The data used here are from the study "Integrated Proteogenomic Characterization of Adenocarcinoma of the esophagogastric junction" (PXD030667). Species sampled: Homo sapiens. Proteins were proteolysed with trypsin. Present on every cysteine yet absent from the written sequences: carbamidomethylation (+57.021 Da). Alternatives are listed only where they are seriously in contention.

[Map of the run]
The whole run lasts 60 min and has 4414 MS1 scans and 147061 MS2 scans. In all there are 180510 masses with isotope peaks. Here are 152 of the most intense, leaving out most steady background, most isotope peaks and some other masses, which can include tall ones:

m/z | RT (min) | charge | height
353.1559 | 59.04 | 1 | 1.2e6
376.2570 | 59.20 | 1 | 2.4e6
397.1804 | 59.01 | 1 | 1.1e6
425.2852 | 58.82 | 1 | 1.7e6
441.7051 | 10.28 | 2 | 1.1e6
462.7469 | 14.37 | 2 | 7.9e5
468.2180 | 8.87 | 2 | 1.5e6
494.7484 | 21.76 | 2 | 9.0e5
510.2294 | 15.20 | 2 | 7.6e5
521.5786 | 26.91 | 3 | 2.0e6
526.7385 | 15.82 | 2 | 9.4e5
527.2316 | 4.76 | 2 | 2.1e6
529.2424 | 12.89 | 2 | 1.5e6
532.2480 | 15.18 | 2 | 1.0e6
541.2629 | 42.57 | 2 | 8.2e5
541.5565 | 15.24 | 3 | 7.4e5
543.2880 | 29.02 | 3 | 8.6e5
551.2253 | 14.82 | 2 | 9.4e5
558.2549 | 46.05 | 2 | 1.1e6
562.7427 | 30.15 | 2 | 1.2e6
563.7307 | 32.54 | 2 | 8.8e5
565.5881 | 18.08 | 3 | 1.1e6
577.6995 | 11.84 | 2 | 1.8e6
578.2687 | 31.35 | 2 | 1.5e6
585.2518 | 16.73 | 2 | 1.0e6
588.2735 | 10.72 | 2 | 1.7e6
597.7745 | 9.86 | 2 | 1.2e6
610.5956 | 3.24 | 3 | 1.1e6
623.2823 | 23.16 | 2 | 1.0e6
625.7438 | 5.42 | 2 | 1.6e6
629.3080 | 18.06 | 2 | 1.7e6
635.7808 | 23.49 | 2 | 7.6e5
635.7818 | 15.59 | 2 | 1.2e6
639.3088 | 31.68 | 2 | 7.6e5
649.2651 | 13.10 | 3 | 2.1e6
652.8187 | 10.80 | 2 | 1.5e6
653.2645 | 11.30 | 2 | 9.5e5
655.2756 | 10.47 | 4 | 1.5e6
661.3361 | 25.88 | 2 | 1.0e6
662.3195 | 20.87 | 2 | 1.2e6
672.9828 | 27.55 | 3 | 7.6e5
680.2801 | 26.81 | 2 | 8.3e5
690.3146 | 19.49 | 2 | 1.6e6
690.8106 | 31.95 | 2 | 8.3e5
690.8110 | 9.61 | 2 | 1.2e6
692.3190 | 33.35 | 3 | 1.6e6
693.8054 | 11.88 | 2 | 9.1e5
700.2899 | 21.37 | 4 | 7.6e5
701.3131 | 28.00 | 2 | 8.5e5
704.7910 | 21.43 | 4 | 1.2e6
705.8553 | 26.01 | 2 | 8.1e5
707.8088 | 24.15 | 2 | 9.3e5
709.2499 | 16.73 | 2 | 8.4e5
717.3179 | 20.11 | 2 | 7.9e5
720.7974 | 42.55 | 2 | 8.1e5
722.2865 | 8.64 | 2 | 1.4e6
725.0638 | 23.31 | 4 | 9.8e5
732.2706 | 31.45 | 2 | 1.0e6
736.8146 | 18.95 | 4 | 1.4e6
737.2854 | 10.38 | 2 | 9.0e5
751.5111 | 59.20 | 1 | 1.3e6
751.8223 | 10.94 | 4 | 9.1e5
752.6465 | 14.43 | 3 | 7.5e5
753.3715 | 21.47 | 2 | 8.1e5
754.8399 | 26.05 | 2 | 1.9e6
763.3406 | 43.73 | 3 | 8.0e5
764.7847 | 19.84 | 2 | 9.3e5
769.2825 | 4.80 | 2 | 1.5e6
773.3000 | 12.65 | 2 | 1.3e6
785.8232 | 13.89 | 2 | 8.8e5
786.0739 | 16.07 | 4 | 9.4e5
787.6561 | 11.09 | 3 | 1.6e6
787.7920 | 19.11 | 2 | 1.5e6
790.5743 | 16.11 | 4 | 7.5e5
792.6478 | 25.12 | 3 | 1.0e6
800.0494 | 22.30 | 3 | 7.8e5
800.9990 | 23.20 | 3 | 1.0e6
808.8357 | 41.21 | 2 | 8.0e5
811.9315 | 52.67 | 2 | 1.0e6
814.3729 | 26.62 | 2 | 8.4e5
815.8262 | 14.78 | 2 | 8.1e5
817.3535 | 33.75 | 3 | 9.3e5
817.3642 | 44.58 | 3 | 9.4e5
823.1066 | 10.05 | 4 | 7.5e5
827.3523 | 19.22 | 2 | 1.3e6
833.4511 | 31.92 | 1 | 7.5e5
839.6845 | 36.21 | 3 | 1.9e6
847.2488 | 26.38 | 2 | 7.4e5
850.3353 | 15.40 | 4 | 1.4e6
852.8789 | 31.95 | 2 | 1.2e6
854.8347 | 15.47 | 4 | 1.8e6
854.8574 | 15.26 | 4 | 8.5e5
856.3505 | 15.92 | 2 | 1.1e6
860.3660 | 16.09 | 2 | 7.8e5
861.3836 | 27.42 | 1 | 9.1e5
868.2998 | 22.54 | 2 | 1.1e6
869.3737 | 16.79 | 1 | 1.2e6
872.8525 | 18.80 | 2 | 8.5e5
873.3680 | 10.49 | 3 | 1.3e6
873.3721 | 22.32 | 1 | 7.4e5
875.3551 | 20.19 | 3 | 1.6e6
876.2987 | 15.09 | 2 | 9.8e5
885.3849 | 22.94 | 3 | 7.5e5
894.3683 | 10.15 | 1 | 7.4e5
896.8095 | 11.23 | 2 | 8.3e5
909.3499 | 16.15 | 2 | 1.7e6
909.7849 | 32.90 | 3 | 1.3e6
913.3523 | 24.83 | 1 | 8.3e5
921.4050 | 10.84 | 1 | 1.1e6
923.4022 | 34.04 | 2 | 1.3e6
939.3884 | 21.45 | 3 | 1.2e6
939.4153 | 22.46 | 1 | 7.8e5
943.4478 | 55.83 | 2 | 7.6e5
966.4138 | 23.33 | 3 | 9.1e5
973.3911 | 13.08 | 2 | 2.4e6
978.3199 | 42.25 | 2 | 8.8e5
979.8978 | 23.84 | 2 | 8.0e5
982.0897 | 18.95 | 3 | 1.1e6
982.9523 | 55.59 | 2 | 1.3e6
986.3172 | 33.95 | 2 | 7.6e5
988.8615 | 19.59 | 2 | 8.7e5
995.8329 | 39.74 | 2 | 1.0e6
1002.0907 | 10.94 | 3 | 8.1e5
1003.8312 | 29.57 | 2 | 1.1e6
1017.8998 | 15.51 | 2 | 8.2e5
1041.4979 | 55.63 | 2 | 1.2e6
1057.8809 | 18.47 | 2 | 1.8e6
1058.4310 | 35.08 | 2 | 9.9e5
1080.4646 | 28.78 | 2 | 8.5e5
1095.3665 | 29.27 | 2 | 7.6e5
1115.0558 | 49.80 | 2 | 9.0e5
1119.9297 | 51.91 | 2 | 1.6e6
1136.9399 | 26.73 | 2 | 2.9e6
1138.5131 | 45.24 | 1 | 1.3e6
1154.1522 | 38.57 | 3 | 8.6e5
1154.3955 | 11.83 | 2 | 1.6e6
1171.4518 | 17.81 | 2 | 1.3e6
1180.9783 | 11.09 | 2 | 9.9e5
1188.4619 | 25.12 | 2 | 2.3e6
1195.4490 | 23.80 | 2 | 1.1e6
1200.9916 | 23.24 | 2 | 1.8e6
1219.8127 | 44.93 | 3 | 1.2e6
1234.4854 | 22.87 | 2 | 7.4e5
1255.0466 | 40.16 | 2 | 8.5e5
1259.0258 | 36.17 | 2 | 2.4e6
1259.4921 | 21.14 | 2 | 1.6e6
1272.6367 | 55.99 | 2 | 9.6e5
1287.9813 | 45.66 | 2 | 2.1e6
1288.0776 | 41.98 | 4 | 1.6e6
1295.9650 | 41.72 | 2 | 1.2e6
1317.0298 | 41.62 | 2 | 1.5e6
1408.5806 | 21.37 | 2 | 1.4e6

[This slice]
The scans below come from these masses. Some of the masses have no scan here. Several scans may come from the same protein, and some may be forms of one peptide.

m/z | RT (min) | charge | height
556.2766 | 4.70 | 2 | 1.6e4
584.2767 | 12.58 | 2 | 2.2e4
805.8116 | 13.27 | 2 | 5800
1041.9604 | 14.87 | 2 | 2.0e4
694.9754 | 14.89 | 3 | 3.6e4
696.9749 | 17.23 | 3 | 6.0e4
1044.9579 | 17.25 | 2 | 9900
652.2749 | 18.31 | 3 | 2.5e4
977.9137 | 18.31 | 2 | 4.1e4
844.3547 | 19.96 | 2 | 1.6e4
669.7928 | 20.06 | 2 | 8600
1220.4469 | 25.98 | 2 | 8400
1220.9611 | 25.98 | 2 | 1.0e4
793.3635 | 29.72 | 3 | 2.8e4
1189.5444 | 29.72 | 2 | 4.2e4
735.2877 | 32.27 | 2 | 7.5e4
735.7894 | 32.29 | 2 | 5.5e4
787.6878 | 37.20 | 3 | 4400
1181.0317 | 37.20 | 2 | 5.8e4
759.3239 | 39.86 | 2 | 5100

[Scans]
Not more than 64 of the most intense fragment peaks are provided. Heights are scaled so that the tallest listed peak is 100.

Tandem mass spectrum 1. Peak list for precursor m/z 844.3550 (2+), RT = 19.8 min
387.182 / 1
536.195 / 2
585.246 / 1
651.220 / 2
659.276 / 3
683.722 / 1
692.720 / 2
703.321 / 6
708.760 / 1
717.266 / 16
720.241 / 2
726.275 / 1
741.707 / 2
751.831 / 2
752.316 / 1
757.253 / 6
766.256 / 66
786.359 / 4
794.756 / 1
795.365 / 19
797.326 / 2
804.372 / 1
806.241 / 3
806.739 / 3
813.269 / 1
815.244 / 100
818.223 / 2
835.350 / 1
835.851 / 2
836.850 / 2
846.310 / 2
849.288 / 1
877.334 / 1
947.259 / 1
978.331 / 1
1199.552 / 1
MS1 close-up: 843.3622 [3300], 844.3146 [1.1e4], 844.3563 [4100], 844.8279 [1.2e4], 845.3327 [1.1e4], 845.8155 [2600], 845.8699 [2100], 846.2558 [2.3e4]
Matched peaks: 795.365: precursor-H3PO4(2+) | 703.321: y_15-H3PO4(2+) | 786.359: y_7-NH3 | 835.851: precursor-NH3(2+) | 752.316: y_15(2+) | 1199.552: y_13 | 835.350: precursor-H2O(2+)
Sequence: PSS(ph)HGGGGPAAAEEEVR, possible

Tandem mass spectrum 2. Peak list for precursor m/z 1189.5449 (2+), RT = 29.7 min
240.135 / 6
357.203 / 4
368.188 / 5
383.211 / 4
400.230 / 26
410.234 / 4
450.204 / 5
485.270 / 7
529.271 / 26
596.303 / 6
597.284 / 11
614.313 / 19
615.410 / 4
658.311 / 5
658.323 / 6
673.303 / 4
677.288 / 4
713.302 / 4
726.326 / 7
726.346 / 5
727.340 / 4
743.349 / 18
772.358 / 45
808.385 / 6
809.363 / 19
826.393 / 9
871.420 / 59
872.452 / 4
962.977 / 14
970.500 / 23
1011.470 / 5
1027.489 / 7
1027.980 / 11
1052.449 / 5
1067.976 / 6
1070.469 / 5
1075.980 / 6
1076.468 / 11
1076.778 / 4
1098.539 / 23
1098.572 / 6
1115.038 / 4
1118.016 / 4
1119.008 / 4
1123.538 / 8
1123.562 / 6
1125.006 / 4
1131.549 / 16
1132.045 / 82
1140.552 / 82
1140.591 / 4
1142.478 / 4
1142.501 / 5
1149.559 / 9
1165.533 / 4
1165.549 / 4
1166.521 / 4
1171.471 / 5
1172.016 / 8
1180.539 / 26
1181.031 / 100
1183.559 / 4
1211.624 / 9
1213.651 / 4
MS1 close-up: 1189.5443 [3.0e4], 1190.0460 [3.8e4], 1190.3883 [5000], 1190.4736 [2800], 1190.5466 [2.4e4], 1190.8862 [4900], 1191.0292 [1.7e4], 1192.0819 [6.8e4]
Matched peaks: 1181.031: precursor-NH3(2+) | 1140.552: precursor-H3PO4(2+) | 871.420: y_7 | 772.358: y_6 | 529.271: y_4 | 400.230: y_3 | 1180.539: precursor-H2O(2+) | 1098.539: y_9 | 970.500: y_8 | 809.363: y_13-H2O(2+) | 614.313: b_5 | 743.349: b_6 | 597.284: b_5-NH3 | 826.393: b_7-H3PO4 | 1211.624: y_10 | 726.326: b_6-NH3 | 485.270: b_4 | 1075.980: y_17(2+) | 596.303: b_5-H2O | 658.311: y_5 | 1011.470: y_16(2+) | 383.211: y_3-NH3
Sequence: QVEKEET(ph)NEIQVVNEEPQR, confident

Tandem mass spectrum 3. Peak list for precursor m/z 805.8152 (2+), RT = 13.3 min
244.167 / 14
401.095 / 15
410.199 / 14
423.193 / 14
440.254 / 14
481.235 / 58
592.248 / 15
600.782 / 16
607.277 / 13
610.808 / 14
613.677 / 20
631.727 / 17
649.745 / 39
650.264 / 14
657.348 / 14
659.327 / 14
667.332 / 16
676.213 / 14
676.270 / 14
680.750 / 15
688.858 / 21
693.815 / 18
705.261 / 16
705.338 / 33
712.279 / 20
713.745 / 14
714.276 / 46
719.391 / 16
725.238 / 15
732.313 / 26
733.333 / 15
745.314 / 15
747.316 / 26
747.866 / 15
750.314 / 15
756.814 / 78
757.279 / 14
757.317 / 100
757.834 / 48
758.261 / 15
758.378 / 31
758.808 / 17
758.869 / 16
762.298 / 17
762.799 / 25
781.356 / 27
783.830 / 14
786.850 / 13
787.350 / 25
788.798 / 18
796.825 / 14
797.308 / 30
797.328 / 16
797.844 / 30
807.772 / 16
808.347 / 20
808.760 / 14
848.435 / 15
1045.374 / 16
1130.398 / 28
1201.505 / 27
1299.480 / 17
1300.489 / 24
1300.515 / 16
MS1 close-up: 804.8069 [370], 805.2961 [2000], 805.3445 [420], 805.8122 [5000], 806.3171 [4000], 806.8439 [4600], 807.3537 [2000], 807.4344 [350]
Matched peaks: 757.317: precursor-H3PO4(2+)+i | 756.814: precursor-H3PO4(2+) | 481.235: b_5 | 649.745: y_12(2+) | 797.308: precursor-NH3(2+) | 1130.398: y_10 | 781.356: b_9-H3PO4 | 732.313: y_6 | 762.799: y_14(2+)+i | 762.298: y_14(2+) | 1045.374: b_11-H2O | 797.328: precursor-H2O(2+)+i | 705.261: y_13-NH3(2+) | 796.825: precursor-H2O(2+) | 410.199: b_4 | 607.277: b_7-H2O
Sequence: SPQPASGSS(ph)PSEEDR, unlikely; or SPQPASGS(ph)SPSEEDR, unlikely; or SPQPAS(ph)GSSPSEEDR, unlikely
The fragments leave the site open.

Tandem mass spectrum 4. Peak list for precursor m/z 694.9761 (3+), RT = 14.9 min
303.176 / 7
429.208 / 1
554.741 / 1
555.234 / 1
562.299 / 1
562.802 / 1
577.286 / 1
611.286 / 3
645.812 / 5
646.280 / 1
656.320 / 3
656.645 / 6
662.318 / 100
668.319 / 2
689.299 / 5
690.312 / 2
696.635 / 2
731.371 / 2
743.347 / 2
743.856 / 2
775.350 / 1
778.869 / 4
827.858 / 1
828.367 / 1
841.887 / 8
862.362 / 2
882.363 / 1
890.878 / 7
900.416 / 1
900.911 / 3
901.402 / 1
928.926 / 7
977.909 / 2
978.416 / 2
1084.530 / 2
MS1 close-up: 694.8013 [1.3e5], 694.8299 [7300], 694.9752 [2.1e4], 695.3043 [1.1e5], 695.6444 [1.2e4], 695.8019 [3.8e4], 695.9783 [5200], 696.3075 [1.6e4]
Matched peaks: 662.318: precursor-H3PO4(3+) | 841.887: b_16-H3PO4(2+) | 928.926: y_17-H3PO4(2+) | 303.176: y_2 | 890.878: b_16(2+) | 689.299: precursor-NH3(3+) | 778.869: y_14-H3PO4(2+) | 611.286: b_11(2+) | 900.911: y_16-H3PO4(2+)+i | 978.416: y_17(2+)+i | 862.362: y_7 | 743.856: y_13-H3PO4(2+)+i | 743.347: y_13-H3PO4(2+) | 977.909: y_17(2+) | 828.367: y_14(2+)+i | 554.741: b_10(2+) | 900.416: y_16-H3PO4(2+) | 429.208: b_4 | 882.363: b_16-NH3(2+) | 827.858: y_14(2+) | 562.802: b_11-H3PO4(2+)+i | 562.299: b_11-H3PO4(2+)
Sequence: KGNEAVAS(ph)RDLSENNDQR, probable

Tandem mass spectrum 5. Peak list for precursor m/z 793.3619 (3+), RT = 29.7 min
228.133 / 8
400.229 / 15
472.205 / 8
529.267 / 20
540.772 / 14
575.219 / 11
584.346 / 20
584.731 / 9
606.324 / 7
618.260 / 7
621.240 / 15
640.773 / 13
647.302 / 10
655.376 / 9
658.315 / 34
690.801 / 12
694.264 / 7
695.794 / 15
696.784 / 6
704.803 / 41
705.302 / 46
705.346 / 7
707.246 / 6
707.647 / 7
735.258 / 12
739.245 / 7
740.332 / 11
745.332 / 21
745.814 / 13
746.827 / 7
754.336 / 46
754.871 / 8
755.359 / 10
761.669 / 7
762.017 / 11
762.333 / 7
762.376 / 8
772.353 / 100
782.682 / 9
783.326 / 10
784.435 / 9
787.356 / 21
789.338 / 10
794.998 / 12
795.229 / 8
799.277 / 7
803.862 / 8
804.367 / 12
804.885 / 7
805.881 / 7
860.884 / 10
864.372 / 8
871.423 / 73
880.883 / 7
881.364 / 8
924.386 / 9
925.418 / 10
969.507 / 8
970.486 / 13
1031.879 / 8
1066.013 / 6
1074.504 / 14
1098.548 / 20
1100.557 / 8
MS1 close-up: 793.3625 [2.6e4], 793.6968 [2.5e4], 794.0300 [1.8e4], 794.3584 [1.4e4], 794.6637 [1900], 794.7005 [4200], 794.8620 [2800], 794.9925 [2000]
The same neutral mass as scan 2, in a different charge state and at about the same time. Shared peaks include scan 2's y_3, y_4, y_5, y_6, y_7, y_8 and y_9.
Matched peaks: 772.353: y_6 | 871.423: y_7 | 754.336: b_12(2+) | 705.302: b_11(2+)+i | 704.803: b_11(2+) | 658.315: y_5 | 745.332: b_12-H2O(2+) | 787.356: precursor-H2O(3+) | 529.267: y_4 | 1098.548: y_9 | 695.794: b_11-H2O(2+) | 400.229: y_3 | 540.772: y_9-H2O(2+) | 640.773: b_10(2+) | 970.486: y_8 | 745.814: b_12-NH3(2+) | 804.367: b_13(2+)+i | 575.219: b_9-H2O(2+) | 860.884: b_14(2+) | 925.418: b_15(2+) | 924.386: b_7 | 754.871: b_13-H3PO4(2+) | 803.862: b_13(2+) | 228.133: b_2 | 472.205: VNEE internal | 606.324: y_10(2+) | 705.346: b_12-H3PO4(2+)
Sequence: QVEKEET(ph)NEIQVVNEEPQR, confident

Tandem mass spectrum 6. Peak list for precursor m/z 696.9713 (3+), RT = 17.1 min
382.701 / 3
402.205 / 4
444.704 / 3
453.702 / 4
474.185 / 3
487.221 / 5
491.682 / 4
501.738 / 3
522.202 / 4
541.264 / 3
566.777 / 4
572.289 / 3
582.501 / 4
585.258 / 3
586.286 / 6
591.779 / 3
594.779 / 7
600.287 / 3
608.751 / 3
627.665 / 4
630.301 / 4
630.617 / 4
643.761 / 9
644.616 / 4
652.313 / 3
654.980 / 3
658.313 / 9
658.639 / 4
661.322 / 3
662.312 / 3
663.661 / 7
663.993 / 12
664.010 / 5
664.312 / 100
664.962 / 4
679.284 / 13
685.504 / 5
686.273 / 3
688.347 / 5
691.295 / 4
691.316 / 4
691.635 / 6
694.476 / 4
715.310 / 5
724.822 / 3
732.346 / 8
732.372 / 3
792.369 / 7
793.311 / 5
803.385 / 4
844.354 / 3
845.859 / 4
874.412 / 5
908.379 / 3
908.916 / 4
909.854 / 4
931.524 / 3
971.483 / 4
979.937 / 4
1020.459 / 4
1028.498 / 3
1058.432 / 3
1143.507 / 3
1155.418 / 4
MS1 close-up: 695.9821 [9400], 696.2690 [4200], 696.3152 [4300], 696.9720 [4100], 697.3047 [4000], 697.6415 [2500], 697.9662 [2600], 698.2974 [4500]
Matched peaks: 664.312: precursor-H3PO4(3+) | 679.284: b_15(2+) | 643.761: b_14(2+) | 732.346: y_6 | 594.779: b_14-H3PO4(2+) | 792.369: b_8-H3PO4 | 691.635: precursor-NH3(3+)+i | 586.286: b_6 | 874.412: y_8 | 908.916: b_20-H3PO4(2+) | 971.483: y_9 | 803.385: y_7 | 402.205: b_4 | 522.202: b_11-H2O(2+) | 1020.459: b_12-H3PO4 | 691.295: precursor-NH3(3+) | 630.301: b_15-H3PO4(2+) | 474.185: b_9(2+) | 908.379: b_19(2+) | 591.779: y_13-NH3(2+) | 600.287: y_13(2+) | 844.354: y_17(2+) | 1028.498: y_10 | 661.322: y_5
Sequence: TGSRPSS(ph)HGGGGPAAAEEEVR, likely; or TGSRPS(ph)SHGGGGPAAAEEEVR, unlikely
The fragments leave the site open.

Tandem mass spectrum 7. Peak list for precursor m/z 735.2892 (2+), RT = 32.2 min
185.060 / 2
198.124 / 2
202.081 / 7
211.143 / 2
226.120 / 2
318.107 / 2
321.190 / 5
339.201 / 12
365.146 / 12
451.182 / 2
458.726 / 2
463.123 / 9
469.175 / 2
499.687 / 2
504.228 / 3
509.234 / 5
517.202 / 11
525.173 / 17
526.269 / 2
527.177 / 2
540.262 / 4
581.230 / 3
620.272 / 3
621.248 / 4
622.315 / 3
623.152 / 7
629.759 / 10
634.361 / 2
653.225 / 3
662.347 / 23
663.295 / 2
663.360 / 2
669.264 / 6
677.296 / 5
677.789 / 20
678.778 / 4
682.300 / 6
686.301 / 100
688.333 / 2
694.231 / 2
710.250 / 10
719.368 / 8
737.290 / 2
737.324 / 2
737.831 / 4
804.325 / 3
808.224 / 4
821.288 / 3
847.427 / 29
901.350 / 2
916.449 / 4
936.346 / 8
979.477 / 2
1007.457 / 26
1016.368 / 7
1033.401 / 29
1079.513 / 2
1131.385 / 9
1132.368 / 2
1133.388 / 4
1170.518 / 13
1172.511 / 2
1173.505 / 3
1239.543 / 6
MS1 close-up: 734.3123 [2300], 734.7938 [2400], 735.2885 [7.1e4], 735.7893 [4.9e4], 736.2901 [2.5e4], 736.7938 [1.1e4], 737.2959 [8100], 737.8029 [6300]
Matched peaks: 686.301: precursor-H3PO4(2+) | 847.427: b_8 | 1033.401: y_9-H3PO4 | 1007.457: b_9 | 662.347: b_6 | 525.173: y_4-H3PO4 | 1170.518: b_10 | 365.146: y_3-H3PO4 | 339.201: b_3 | 710.250: y_6-H3PO4 | 1131.385: y_9 | 463.123: y_3 | 936.346: y_8-H3PO4 | 719.368: b_7 | 202.081: y_2-H3PO4 | 623.152: y_4 | 1239.543: b_11-H3PO4 | 669.264: PPEGQC internal | 321.190: b_3-H2O | 509.234: PPEGQ internal | 808.224: y_6 | 211.143: b_2
Sequence: LPQPPEGQCYS(ph)N, confident

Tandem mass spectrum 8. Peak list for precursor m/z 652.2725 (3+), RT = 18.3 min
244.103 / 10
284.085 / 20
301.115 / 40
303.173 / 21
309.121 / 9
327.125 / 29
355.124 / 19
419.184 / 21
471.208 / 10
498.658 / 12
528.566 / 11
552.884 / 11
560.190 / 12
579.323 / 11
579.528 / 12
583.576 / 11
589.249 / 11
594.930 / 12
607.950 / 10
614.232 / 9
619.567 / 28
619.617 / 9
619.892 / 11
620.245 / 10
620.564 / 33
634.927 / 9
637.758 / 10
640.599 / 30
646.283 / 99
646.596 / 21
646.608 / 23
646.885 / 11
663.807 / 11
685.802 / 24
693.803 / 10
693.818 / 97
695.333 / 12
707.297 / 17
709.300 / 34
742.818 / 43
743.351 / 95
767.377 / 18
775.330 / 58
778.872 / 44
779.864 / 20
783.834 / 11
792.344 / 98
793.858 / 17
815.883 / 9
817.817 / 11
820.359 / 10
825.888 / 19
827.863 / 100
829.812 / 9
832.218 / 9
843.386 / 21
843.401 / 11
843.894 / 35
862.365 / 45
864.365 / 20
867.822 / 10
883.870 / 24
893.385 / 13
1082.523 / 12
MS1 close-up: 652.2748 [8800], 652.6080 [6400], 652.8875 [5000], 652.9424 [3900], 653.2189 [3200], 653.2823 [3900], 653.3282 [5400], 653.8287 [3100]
Compared with scan 4, this peptide measures about 128.11 Da lighter. Shared peaks include scan 4's y_2, y_7 and y_14(2+).
Matched peaks: 827.863: y_14(2+) | 646.283: y_5 | 792.344: y_13(2+) | 693.818: y_12-H3PO4(2+) | 743.351: y_13-H3PO4(2+) | 775.330: y_6 | 862.365: y_7 | 778.872: y_14-H3PO4(2+) | 742.818: y_12(2+) | 301.115: b_3 | 883.870: y_15-NH3(2+) | 646.608: precursor-NH3(3+) | 303.173: y_2 | 284.085: b_3-NH3 | 355.124: b_4-NH3 | 767.377: b_8-H3PO4 | 707.297: y_11(2+) | 1082.523: b_11-H3PO4 | 783.834: y_13-NH3(2+) | 817.817: b_15-H2O(2+) | 843.401: y_15-H3PO4(2+) | 619.617: precursor-H3PO4(3+)
Sequence: GNEAVAS(ph)RDLSENNDQR, confident

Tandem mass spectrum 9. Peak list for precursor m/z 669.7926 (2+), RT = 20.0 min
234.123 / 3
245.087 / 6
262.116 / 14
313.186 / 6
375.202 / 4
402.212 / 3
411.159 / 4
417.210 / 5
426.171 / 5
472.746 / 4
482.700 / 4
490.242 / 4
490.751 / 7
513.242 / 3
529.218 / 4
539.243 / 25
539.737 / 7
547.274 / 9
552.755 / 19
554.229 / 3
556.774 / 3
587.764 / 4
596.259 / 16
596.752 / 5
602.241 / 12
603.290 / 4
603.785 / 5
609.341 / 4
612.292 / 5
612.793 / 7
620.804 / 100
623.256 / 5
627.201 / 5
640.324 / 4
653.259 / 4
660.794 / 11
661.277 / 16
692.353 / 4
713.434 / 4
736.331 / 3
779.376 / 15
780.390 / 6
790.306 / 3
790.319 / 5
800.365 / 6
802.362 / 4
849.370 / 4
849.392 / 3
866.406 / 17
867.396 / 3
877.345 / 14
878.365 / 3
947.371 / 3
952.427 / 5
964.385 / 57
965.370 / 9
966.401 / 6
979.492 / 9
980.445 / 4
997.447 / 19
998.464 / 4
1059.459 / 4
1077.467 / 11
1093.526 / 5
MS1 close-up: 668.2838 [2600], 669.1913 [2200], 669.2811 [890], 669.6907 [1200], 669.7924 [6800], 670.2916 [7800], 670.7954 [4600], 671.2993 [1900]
Matched peaks: 620.804: precursor-H3PO4(2+) | 964.385: y_8 | 539.243: y_9(2+) | 997.447: b_9-H3PO4 | 866.406: y_8-H3PO4 | 596.259: y_10(2+) | 661.277: precursor-NH3(2+) | 779.376: y_7-H3PO4 | 262.116: b_2 | 877.345: y_7 | 1077.467: y_9 | 660.794: precursor-H2O(2+) | 547.274: y_10-H3PO4(2+) | 979.492: y_9-H3PO4 | 800.365: b_7 | 313.186: y_3-H3PO4 | 245.087: b_2-NH3 | 790.319: y_6 | 596.752: b_10(2+) | 426.171: SSHN internal | 1093.526: y_10-H3PO4 | 490.242: y_9-H3PO4(2+) | 653.259: y_5 | 692.353: y_6-H3PO4 | 375.202: b_3 | 411.159: y_3 | 482.700: y_8(2+) | 1059.459: y_9-H2O | 947.371: y_8-NH3 | 234.123: a_2
Sequence: FNISSHNQS(ph)PK, confident

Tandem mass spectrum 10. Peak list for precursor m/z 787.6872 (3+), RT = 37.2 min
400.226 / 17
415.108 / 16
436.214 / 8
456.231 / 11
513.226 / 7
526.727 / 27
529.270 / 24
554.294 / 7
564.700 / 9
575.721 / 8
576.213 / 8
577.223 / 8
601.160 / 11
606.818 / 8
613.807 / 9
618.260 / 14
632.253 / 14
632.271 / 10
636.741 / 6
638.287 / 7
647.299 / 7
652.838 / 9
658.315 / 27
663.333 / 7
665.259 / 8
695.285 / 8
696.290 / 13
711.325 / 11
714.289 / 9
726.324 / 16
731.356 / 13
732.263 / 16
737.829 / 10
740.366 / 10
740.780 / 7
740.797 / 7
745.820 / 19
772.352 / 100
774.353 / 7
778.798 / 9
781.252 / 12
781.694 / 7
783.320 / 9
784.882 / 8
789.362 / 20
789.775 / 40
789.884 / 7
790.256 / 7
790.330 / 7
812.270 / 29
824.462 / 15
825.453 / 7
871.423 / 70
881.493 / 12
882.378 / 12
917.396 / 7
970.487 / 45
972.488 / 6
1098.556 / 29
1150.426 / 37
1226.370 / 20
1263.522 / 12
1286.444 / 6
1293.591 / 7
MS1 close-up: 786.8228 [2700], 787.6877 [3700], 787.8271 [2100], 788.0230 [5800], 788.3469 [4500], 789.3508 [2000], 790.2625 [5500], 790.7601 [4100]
Relative to scan 5, this peptide measures about 17.02 Da lighter. Shared peaks include that scan's y_3, y_4, y_5, y_6, y_7, y_8 and y_9. Shifted by that mass, divided by the ion's charge: scan 5's b_10(2+) to 632.253, b_11(2+) to 696.290, b_12(2+) to 745.820.
Matched peaks: 772.352: y_6 | 871.423: y_7 | 970.487: y_8 | 1150.426: b_9 | 1098.556: y_9 | 658.315: y_5 | 526.727: b_9-H3PO4(2+) | 529.270: y_4 | 745.820: b_12(2+) | 400.226: y_3 | 726.324: b_6 | 632.253: b_10(2+) | 696.290: b_11(2+) | 1263.522: b_10 | 575.721: b_9(2+) | 436.214: y_7(2+) | 647.299: b_11-H3PO4(2+) | 1293.591: b_11-H3PO4 | 781.694: precursor-H2O(3+)
Sequence: (pyro)-QVEKEET(ph)NEIQVVNEEPQR, confident

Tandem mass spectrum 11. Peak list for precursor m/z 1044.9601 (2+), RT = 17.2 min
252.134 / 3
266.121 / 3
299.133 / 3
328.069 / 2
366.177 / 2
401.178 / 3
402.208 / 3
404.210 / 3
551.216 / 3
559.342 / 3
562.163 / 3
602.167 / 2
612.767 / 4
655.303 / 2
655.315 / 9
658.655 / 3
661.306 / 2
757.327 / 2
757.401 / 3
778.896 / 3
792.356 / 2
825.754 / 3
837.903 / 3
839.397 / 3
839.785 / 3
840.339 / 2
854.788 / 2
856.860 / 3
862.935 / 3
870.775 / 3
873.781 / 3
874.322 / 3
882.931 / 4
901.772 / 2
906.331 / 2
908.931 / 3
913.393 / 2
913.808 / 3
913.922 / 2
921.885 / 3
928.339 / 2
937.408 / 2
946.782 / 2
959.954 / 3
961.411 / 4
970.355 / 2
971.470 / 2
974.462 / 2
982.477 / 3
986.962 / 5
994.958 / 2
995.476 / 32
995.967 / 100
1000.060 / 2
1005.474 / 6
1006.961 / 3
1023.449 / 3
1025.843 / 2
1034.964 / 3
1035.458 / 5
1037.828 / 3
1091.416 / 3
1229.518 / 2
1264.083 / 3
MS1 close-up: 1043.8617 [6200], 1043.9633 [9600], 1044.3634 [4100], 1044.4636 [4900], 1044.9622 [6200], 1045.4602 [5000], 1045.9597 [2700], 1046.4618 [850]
Matched peaks: 995.967: precursor-H3PO4(2+) | 655.315: b_7-H3PO4 | 908.931: b_20-H3PO4(2+) | 402.208: b_4 | 551.216: b_12-NH3(2+) | 661.306: y_5 | 913.393: y_18-H2O(2+) | 971.470: y_9
Sequence: TGSRPSS(ph)HGGGGPAAAEEEVR, possible; or TGSRPS(ph)SHGGGGPAAAEEEVR, unlikely
The fragments leave the site open.

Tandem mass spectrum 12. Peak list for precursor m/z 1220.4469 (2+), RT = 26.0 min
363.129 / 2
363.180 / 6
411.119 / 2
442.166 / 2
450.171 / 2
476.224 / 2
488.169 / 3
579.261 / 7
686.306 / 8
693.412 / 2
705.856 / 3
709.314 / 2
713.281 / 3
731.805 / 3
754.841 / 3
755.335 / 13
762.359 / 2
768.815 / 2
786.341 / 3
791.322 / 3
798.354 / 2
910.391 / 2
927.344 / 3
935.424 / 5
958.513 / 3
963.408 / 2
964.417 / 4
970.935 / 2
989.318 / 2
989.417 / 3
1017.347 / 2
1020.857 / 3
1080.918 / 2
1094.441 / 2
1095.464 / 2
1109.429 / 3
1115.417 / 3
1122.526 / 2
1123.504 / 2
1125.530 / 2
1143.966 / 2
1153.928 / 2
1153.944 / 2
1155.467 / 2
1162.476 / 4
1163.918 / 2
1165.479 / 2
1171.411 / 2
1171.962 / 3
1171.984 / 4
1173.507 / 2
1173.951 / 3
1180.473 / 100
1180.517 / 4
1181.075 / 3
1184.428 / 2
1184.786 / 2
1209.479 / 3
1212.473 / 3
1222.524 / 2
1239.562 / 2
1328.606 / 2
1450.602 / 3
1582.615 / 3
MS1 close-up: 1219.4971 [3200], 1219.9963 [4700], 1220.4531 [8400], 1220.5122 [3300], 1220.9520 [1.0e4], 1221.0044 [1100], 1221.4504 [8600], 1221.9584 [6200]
Matched peaks: 686.306: b_6 | 363.180: y_3 | 1209.479: b_10 | 791.322: b_13(2+) | 1163.918: y_19(2+) | 963.408: b_8 | 1094.441: b_9
Sequence: LRGEDDYNMDENEAES(ph)ETDK, likely; or LRGEDDYNMDENEAESET(ph)DK, unlikely
The fragments leave the site open.

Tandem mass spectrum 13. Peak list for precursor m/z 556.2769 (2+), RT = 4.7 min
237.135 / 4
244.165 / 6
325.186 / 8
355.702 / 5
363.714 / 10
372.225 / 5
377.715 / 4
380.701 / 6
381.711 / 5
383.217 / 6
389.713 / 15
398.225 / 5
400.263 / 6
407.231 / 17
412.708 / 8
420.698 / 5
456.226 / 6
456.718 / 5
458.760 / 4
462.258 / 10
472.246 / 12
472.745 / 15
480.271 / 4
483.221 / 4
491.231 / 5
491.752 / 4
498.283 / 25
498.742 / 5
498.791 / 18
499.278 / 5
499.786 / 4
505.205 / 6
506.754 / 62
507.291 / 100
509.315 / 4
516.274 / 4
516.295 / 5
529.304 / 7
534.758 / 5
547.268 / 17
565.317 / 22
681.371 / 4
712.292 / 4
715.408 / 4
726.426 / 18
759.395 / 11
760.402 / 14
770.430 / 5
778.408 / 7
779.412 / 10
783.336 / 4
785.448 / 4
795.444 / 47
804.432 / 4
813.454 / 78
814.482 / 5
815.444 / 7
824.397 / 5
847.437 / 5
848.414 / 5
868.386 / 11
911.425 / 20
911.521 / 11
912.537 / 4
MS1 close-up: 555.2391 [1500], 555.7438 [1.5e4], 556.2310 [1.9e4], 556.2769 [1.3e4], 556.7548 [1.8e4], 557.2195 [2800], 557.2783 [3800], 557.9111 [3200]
Matched peaks: 507.291: precursor-H3PO4(2+) | 813.454: y_7-H3PO4 | 911.425: y_7 | 726.426: y_6-H3PO4 | 407.231: y_7-H3PO4(2+) | 547.268: precursor-H2O(2+) | 868.386: b_7 | 363.714: y_6-H3PO4(2+) | 412.708: y_6(2+) | 529.304: y_4 | 456.226: y_7(2+) | 244.165: y_2 | 400.263: y_3 | 824.397: y_6 | 912.537: y_8-H3PO4 | 483.221: b_8(2+) | 712.292: b_6
Sequence: TVSS(ph)KERPK, confident

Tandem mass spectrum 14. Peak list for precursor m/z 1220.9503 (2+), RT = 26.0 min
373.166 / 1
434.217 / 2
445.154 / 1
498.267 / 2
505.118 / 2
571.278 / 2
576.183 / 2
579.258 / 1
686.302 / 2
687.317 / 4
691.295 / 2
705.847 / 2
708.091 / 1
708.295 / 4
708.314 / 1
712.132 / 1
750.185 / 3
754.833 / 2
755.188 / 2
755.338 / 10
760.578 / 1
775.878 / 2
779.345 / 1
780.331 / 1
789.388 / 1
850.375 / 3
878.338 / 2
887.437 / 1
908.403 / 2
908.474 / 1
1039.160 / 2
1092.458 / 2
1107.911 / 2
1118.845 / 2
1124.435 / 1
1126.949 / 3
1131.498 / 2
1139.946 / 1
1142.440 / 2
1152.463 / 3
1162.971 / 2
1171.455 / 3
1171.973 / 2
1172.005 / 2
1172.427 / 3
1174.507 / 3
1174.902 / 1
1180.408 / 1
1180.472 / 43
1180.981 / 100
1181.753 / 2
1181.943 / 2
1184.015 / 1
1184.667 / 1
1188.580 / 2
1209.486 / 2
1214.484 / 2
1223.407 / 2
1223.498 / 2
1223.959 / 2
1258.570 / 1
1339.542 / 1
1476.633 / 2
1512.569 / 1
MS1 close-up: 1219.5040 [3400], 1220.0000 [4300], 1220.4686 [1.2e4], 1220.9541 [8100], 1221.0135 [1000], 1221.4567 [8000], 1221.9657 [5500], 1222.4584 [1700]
Matched peaks: 1152.463: y_10 | 686.302: b_6 | 1171.973: precursor-H3PO4(2+) | 571.278: b_5 | 579.258: y_5 | 708.314: y_6 | 779.345: y_7 | 1512.569: y_13
Sequence: LRGEDDY(ph)NMDEN(deam)EAESETDK, possible; or LRGEDDY(ph)N(deam)MDENEAESETDK, unlikely; or LRGEDDY(ph)NMDENEAESETDK selected as M+1, unlikely
The 1 Da shift has two readings: isotope or deamidation.

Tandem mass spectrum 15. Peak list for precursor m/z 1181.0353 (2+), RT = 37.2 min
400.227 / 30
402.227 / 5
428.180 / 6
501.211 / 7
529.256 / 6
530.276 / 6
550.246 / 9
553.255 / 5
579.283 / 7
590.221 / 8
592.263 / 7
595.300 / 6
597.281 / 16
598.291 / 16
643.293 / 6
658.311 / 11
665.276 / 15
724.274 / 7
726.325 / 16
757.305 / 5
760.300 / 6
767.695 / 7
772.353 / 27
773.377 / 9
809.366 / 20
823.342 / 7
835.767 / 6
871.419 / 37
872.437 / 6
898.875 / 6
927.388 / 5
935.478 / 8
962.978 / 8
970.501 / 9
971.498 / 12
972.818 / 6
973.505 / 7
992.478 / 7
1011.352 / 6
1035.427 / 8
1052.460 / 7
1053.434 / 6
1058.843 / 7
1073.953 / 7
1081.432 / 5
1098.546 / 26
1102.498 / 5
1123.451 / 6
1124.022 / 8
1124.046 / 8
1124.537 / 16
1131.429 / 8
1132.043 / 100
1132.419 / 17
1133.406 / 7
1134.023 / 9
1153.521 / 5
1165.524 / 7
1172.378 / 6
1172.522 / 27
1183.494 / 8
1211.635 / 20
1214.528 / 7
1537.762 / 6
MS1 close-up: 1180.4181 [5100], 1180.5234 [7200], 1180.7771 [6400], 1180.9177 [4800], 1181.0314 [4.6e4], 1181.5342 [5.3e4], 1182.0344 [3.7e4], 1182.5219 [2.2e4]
The same neutral mass as scan 10, in a different charge state and at about the same time. The peaks in common include that scan's b_6, y_3, y_5, y_6, y_7 and y_9.
Matched peaks: 1132.043: precursor-H3PO4(2+) | 871.419: y_7 | 400.227: y_3 | 1172.522: precursor-NH3(2+) | 772.353: y_6 | 1098.546: y_9 | 1211.635: y_10 | 809.366: b_7-H3PO4 | 1132.419: b_9-H2O | 726.325: b_6 | 597.281: b_5 | 658.311: y_5 | 1165.524: b_10-H3PO4 | 1537.762: y_13-H3PO4
Sequence: (pyro)-QVEKEET(ph)NEIQVVNEEPQR, confident

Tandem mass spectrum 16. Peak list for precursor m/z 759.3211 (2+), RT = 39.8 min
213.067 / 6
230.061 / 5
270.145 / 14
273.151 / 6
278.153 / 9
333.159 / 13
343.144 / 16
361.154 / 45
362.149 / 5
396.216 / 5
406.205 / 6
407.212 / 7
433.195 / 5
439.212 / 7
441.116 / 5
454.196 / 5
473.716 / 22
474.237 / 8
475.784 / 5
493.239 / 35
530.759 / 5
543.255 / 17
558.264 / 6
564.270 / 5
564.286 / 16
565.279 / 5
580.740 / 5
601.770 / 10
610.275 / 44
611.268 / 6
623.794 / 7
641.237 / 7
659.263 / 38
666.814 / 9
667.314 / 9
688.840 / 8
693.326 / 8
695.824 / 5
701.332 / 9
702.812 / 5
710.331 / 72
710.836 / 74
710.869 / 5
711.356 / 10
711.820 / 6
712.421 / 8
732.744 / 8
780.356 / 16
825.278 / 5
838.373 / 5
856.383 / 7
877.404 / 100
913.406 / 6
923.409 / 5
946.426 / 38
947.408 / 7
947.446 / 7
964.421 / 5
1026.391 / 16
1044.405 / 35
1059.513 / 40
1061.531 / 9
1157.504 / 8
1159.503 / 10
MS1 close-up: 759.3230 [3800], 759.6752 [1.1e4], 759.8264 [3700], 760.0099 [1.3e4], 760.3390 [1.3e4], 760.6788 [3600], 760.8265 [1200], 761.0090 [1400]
Matched peaks: 877.404: y_8 | 710.836: precursor-H3PO4(2+)+i | 710.331: precursor-H3PO4(2+) | 361.154: b_3 | 610.275: y_11-H3PO4(2+) | 1059.513: y_10-H3PO4 | 659.263: y_11(2+) | 946.426: y_9-H3PO4 | 1044.405: y_9 | 493.239: y_4 | 473.716: y_9-H3PO4(2+) | 543.255: b_5-H3PO4 | 1026.391: y_9-H2O | 564.286: y_5 | 780.356: y_7 | 343.144: b_3-H2O | 333.159: a_3 | 278.153: y_2 | 666.814: y_12-H3PO4(2+) | 667.314: y_12-H3PO4(2+)+i | 474.237: b_4 | 693.326: y_6 | 1157.504: y_10 | 641.237: b_5 | 856.383: b_8-H3PO4 | 439.212: y_8(2+) | 406.205: y_3
Sequence: SLCLS(ph)PSEASQMK, confident

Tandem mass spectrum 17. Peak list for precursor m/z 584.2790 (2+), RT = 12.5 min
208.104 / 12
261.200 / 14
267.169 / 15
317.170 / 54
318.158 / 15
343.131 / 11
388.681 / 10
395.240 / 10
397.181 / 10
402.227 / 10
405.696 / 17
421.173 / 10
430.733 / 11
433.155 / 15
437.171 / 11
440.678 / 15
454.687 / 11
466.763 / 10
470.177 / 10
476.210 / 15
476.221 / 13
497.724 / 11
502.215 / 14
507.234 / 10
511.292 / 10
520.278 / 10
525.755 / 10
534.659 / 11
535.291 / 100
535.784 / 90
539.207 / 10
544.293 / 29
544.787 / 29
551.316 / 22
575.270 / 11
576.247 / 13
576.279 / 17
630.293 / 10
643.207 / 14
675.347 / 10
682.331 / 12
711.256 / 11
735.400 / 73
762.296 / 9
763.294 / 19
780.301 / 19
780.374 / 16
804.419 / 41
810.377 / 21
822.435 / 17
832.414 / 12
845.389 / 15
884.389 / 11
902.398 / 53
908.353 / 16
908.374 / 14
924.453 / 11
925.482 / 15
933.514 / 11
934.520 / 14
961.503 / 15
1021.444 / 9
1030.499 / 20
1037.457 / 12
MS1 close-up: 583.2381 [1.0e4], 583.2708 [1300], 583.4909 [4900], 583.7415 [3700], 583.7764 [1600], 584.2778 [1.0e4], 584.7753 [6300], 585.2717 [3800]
Matched peaks: 535.291: precursor-H3PO4(2+) | 735.400: y_6 | 902.398: y_7 | 804.419: y_7-H3PO4 | 551.316: y_4 | 810.377: b_7-H3PO4 | 1030.499: y_8 | 763.294: b_6-NH3 | 780.301: b_6 | 405.696: b_7-H3PO4(2+) | 476.210: PSYQ internal | 433.155: b_3 | 908.374: b_7 | 502.215: b_8-H2O(2+) | 682.331: b_6-H3PO4 | 454.687: b_7(2+) | 575.270: precursor-H2O(2+) | 884.389: y_7-H2O | 466.763: y_8-H3PO4(2+) | 507.234: y_8-NH3(2+) | 1021.444: b_8 | 762.296: b_6-H2O
Sequence: HKS(ph)PSYQIK, confident

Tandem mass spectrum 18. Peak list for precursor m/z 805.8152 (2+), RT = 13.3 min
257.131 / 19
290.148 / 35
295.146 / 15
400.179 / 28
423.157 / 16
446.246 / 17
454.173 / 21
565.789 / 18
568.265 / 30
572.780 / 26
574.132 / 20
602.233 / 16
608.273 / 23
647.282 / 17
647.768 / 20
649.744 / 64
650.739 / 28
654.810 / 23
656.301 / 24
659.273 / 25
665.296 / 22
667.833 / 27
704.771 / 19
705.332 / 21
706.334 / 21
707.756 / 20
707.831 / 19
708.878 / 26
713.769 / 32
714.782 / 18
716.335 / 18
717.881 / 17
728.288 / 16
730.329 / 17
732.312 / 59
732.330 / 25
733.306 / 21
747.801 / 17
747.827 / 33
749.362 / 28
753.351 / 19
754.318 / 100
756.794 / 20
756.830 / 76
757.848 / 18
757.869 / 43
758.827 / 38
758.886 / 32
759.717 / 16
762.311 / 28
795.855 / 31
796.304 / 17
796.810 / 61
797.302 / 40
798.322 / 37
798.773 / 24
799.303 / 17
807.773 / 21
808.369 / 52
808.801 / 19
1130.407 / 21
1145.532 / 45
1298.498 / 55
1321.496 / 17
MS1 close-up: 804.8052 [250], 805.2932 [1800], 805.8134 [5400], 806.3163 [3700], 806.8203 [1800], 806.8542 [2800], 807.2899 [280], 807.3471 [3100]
Matched peaks: 756.830: precursor-H3PO4(2+) | 649.744: y_12(2+) | 796.810: precursor-H2O(2+) | 732.312: y_6 | 1298.498: y_12 | 797.302: precursor-NH3(2+) | 290.148: y_2 | 713.769: y_13(2+) | 568.265: b_6 | 762.311: y_14(2+) | 608.273: b_7-NH3 | 1130.407: y_10 | 704.771: y_13-H2O(2+) | 1321.496: b_13 | 295.146: b_3-H2O
Sequence: SPQPASGSS(ph)PSEEDR, possible; or SPQPASGS(ph)SPSEEDR, unlikely; or SPQPAS(ph)GSSPSEEDR, unlikely
The fragments leave the site open.

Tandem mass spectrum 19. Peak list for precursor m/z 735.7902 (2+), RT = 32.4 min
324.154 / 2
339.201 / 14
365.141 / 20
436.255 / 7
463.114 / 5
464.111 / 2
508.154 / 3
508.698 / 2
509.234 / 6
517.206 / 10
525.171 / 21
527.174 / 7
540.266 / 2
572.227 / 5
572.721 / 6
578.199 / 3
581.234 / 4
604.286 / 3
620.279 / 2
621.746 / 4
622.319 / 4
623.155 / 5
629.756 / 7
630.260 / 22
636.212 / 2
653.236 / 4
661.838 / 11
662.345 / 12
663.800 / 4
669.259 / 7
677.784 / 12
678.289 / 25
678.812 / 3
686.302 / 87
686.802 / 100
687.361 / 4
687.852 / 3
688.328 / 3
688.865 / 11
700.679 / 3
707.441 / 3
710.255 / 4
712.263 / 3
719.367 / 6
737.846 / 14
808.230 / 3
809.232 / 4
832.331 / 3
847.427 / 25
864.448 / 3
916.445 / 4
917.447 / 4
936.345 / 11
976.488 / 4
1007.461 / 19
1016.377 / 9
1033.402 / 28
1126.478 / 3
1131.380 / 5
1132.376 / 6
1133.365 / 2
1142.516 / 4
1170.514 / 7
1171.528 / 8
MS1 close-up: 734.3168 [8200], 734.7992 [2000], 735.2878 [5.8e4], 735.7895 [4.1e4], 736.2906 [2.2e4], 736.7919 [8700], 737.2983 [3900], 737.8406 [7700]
Matched peaks: 686.802: precursor-H3PO4(2+)+i | 686.302: precursor-H3PO4(2+) | 1033.402: y_9-H3PO4 | 847.427: b_8 | 525.171: y_4-H3PO4 | 365.141: y_3-H3PO4 | 1007.461: b_9 | 339.201: b_3 | 662.345: b_6 | 936.345: y_8-H3PO4 | 669.259: PPEGQC internal | 1170.514: b_10 | 436.255: b_4 | 719.367: b_7 | 509.234: PPEGQ internal | 1132.376: y_9+i | 623.155: y_4 | 1131.380: y_9 | 463.114: y_3 | 710.255: y_6-H3PO4 | 809.232: y_6+i | 653.236: y_5-H3PO4 | 808.230: y_6 | 324.154: PPE internal
Sequence: LPQPPEGQCYS(ph)N selected as M+1, likely

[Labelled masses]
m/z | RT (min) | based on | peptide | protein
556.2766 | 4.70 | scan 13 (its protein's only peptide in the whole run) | TVSS(ph)KERPK | UPF2 (rests on one peptide)
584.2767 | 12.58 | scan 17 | HKS(ph)PSYQIK | ANAPC1
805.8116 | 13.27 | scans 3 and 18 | SPQPASGSS(ph)PSEEDR (site uncertain) | PRKCE
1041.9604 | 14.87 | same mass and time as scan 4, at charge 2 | KGNEAVAS(ph)RDLSENNDQR | GOLM1
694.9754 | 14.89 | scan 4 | KGNEAVAS(ph)RDLSENNDQR | GOLM1
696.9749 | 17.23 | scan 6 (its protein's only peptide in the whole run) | TGSRPSS(ph)HGGGGPAAAEEEVR (site uncertain) | DGAT1 (rests on one peptide)
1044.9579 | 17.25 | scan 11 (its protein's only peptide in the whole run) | TGSRPSS(ph)HGGGGPAAAEEEVR (site uncertain) | DGAT1 (rests on one peptide)
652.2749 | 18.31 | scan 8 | GNEAVAS(ph)RDLSENNDQR | GOLM1
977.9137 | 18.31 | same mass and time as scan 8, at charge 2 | GNEAVAS(ph)RDLSENNDQR | GOLM1
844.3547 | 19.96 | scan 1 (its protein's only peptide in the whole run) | PSS(ph)HGGGGPAAAEEEVR (uncertain) | DGAT1, if the peptide is right (rests on one peptide)
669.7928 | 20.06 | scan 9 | FNISSHNQS(ph)PK | ANAPC1
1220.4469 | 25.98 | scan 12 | LRGEDDYNMDENEAES(ph)ETDK (site uncertain) | GOLM1
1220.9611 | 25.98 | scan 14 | LRGEDDY(ph)NMDEN(deam)EAESETDK (uncertain) | GOLM1, if the peptide is right
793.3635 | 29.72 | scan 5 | QVEKEET(ph)NEIQVVNEEPQR | GOLM1
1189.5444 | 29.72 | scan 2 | QVEKEET(ph)NEIQVVNEEPQR | GOLM1
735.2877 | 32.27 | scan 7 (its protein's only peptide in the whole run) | LPQPPEGQCYS(ph)N | UBE2V1 (rests on one peptide)
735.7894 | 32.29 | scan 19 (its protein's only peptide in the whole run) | LPQPPEGQCYS(ph)N selected as M+1 (uncertain) | UBE2V1, if the peptide is right (rests on one peptide)
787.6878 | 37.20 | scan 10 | (pyro)-QVEKEET(ph)NEIQVVNEEPQR | GOLM1
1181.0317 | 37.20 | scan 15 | (pyro)-QVEKEET(ph)NEIQVVNEEPQR | GOLM1
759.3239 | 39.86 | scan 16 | SLCLS(ph)PSEASQMK | ANAPC1

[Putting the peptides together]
- Scans 2, 4, 5, 8, 10, 12 and 15: 4 peptides of Golgi membrane protein 1 (GOLM1, Q8NBJ4). These scans cover residues 180-197, 249-267 and 345-364 of its 401 residues. Scan 14 may belong here too.
- Scans 9, 16 and 17: 3 peptides of Anaphase-promoting complex subunit 1 (ANAPC1, Q9H1A4). These scans cover residues 369-379, 727-739 and 1345-1353 of its 1944 residues.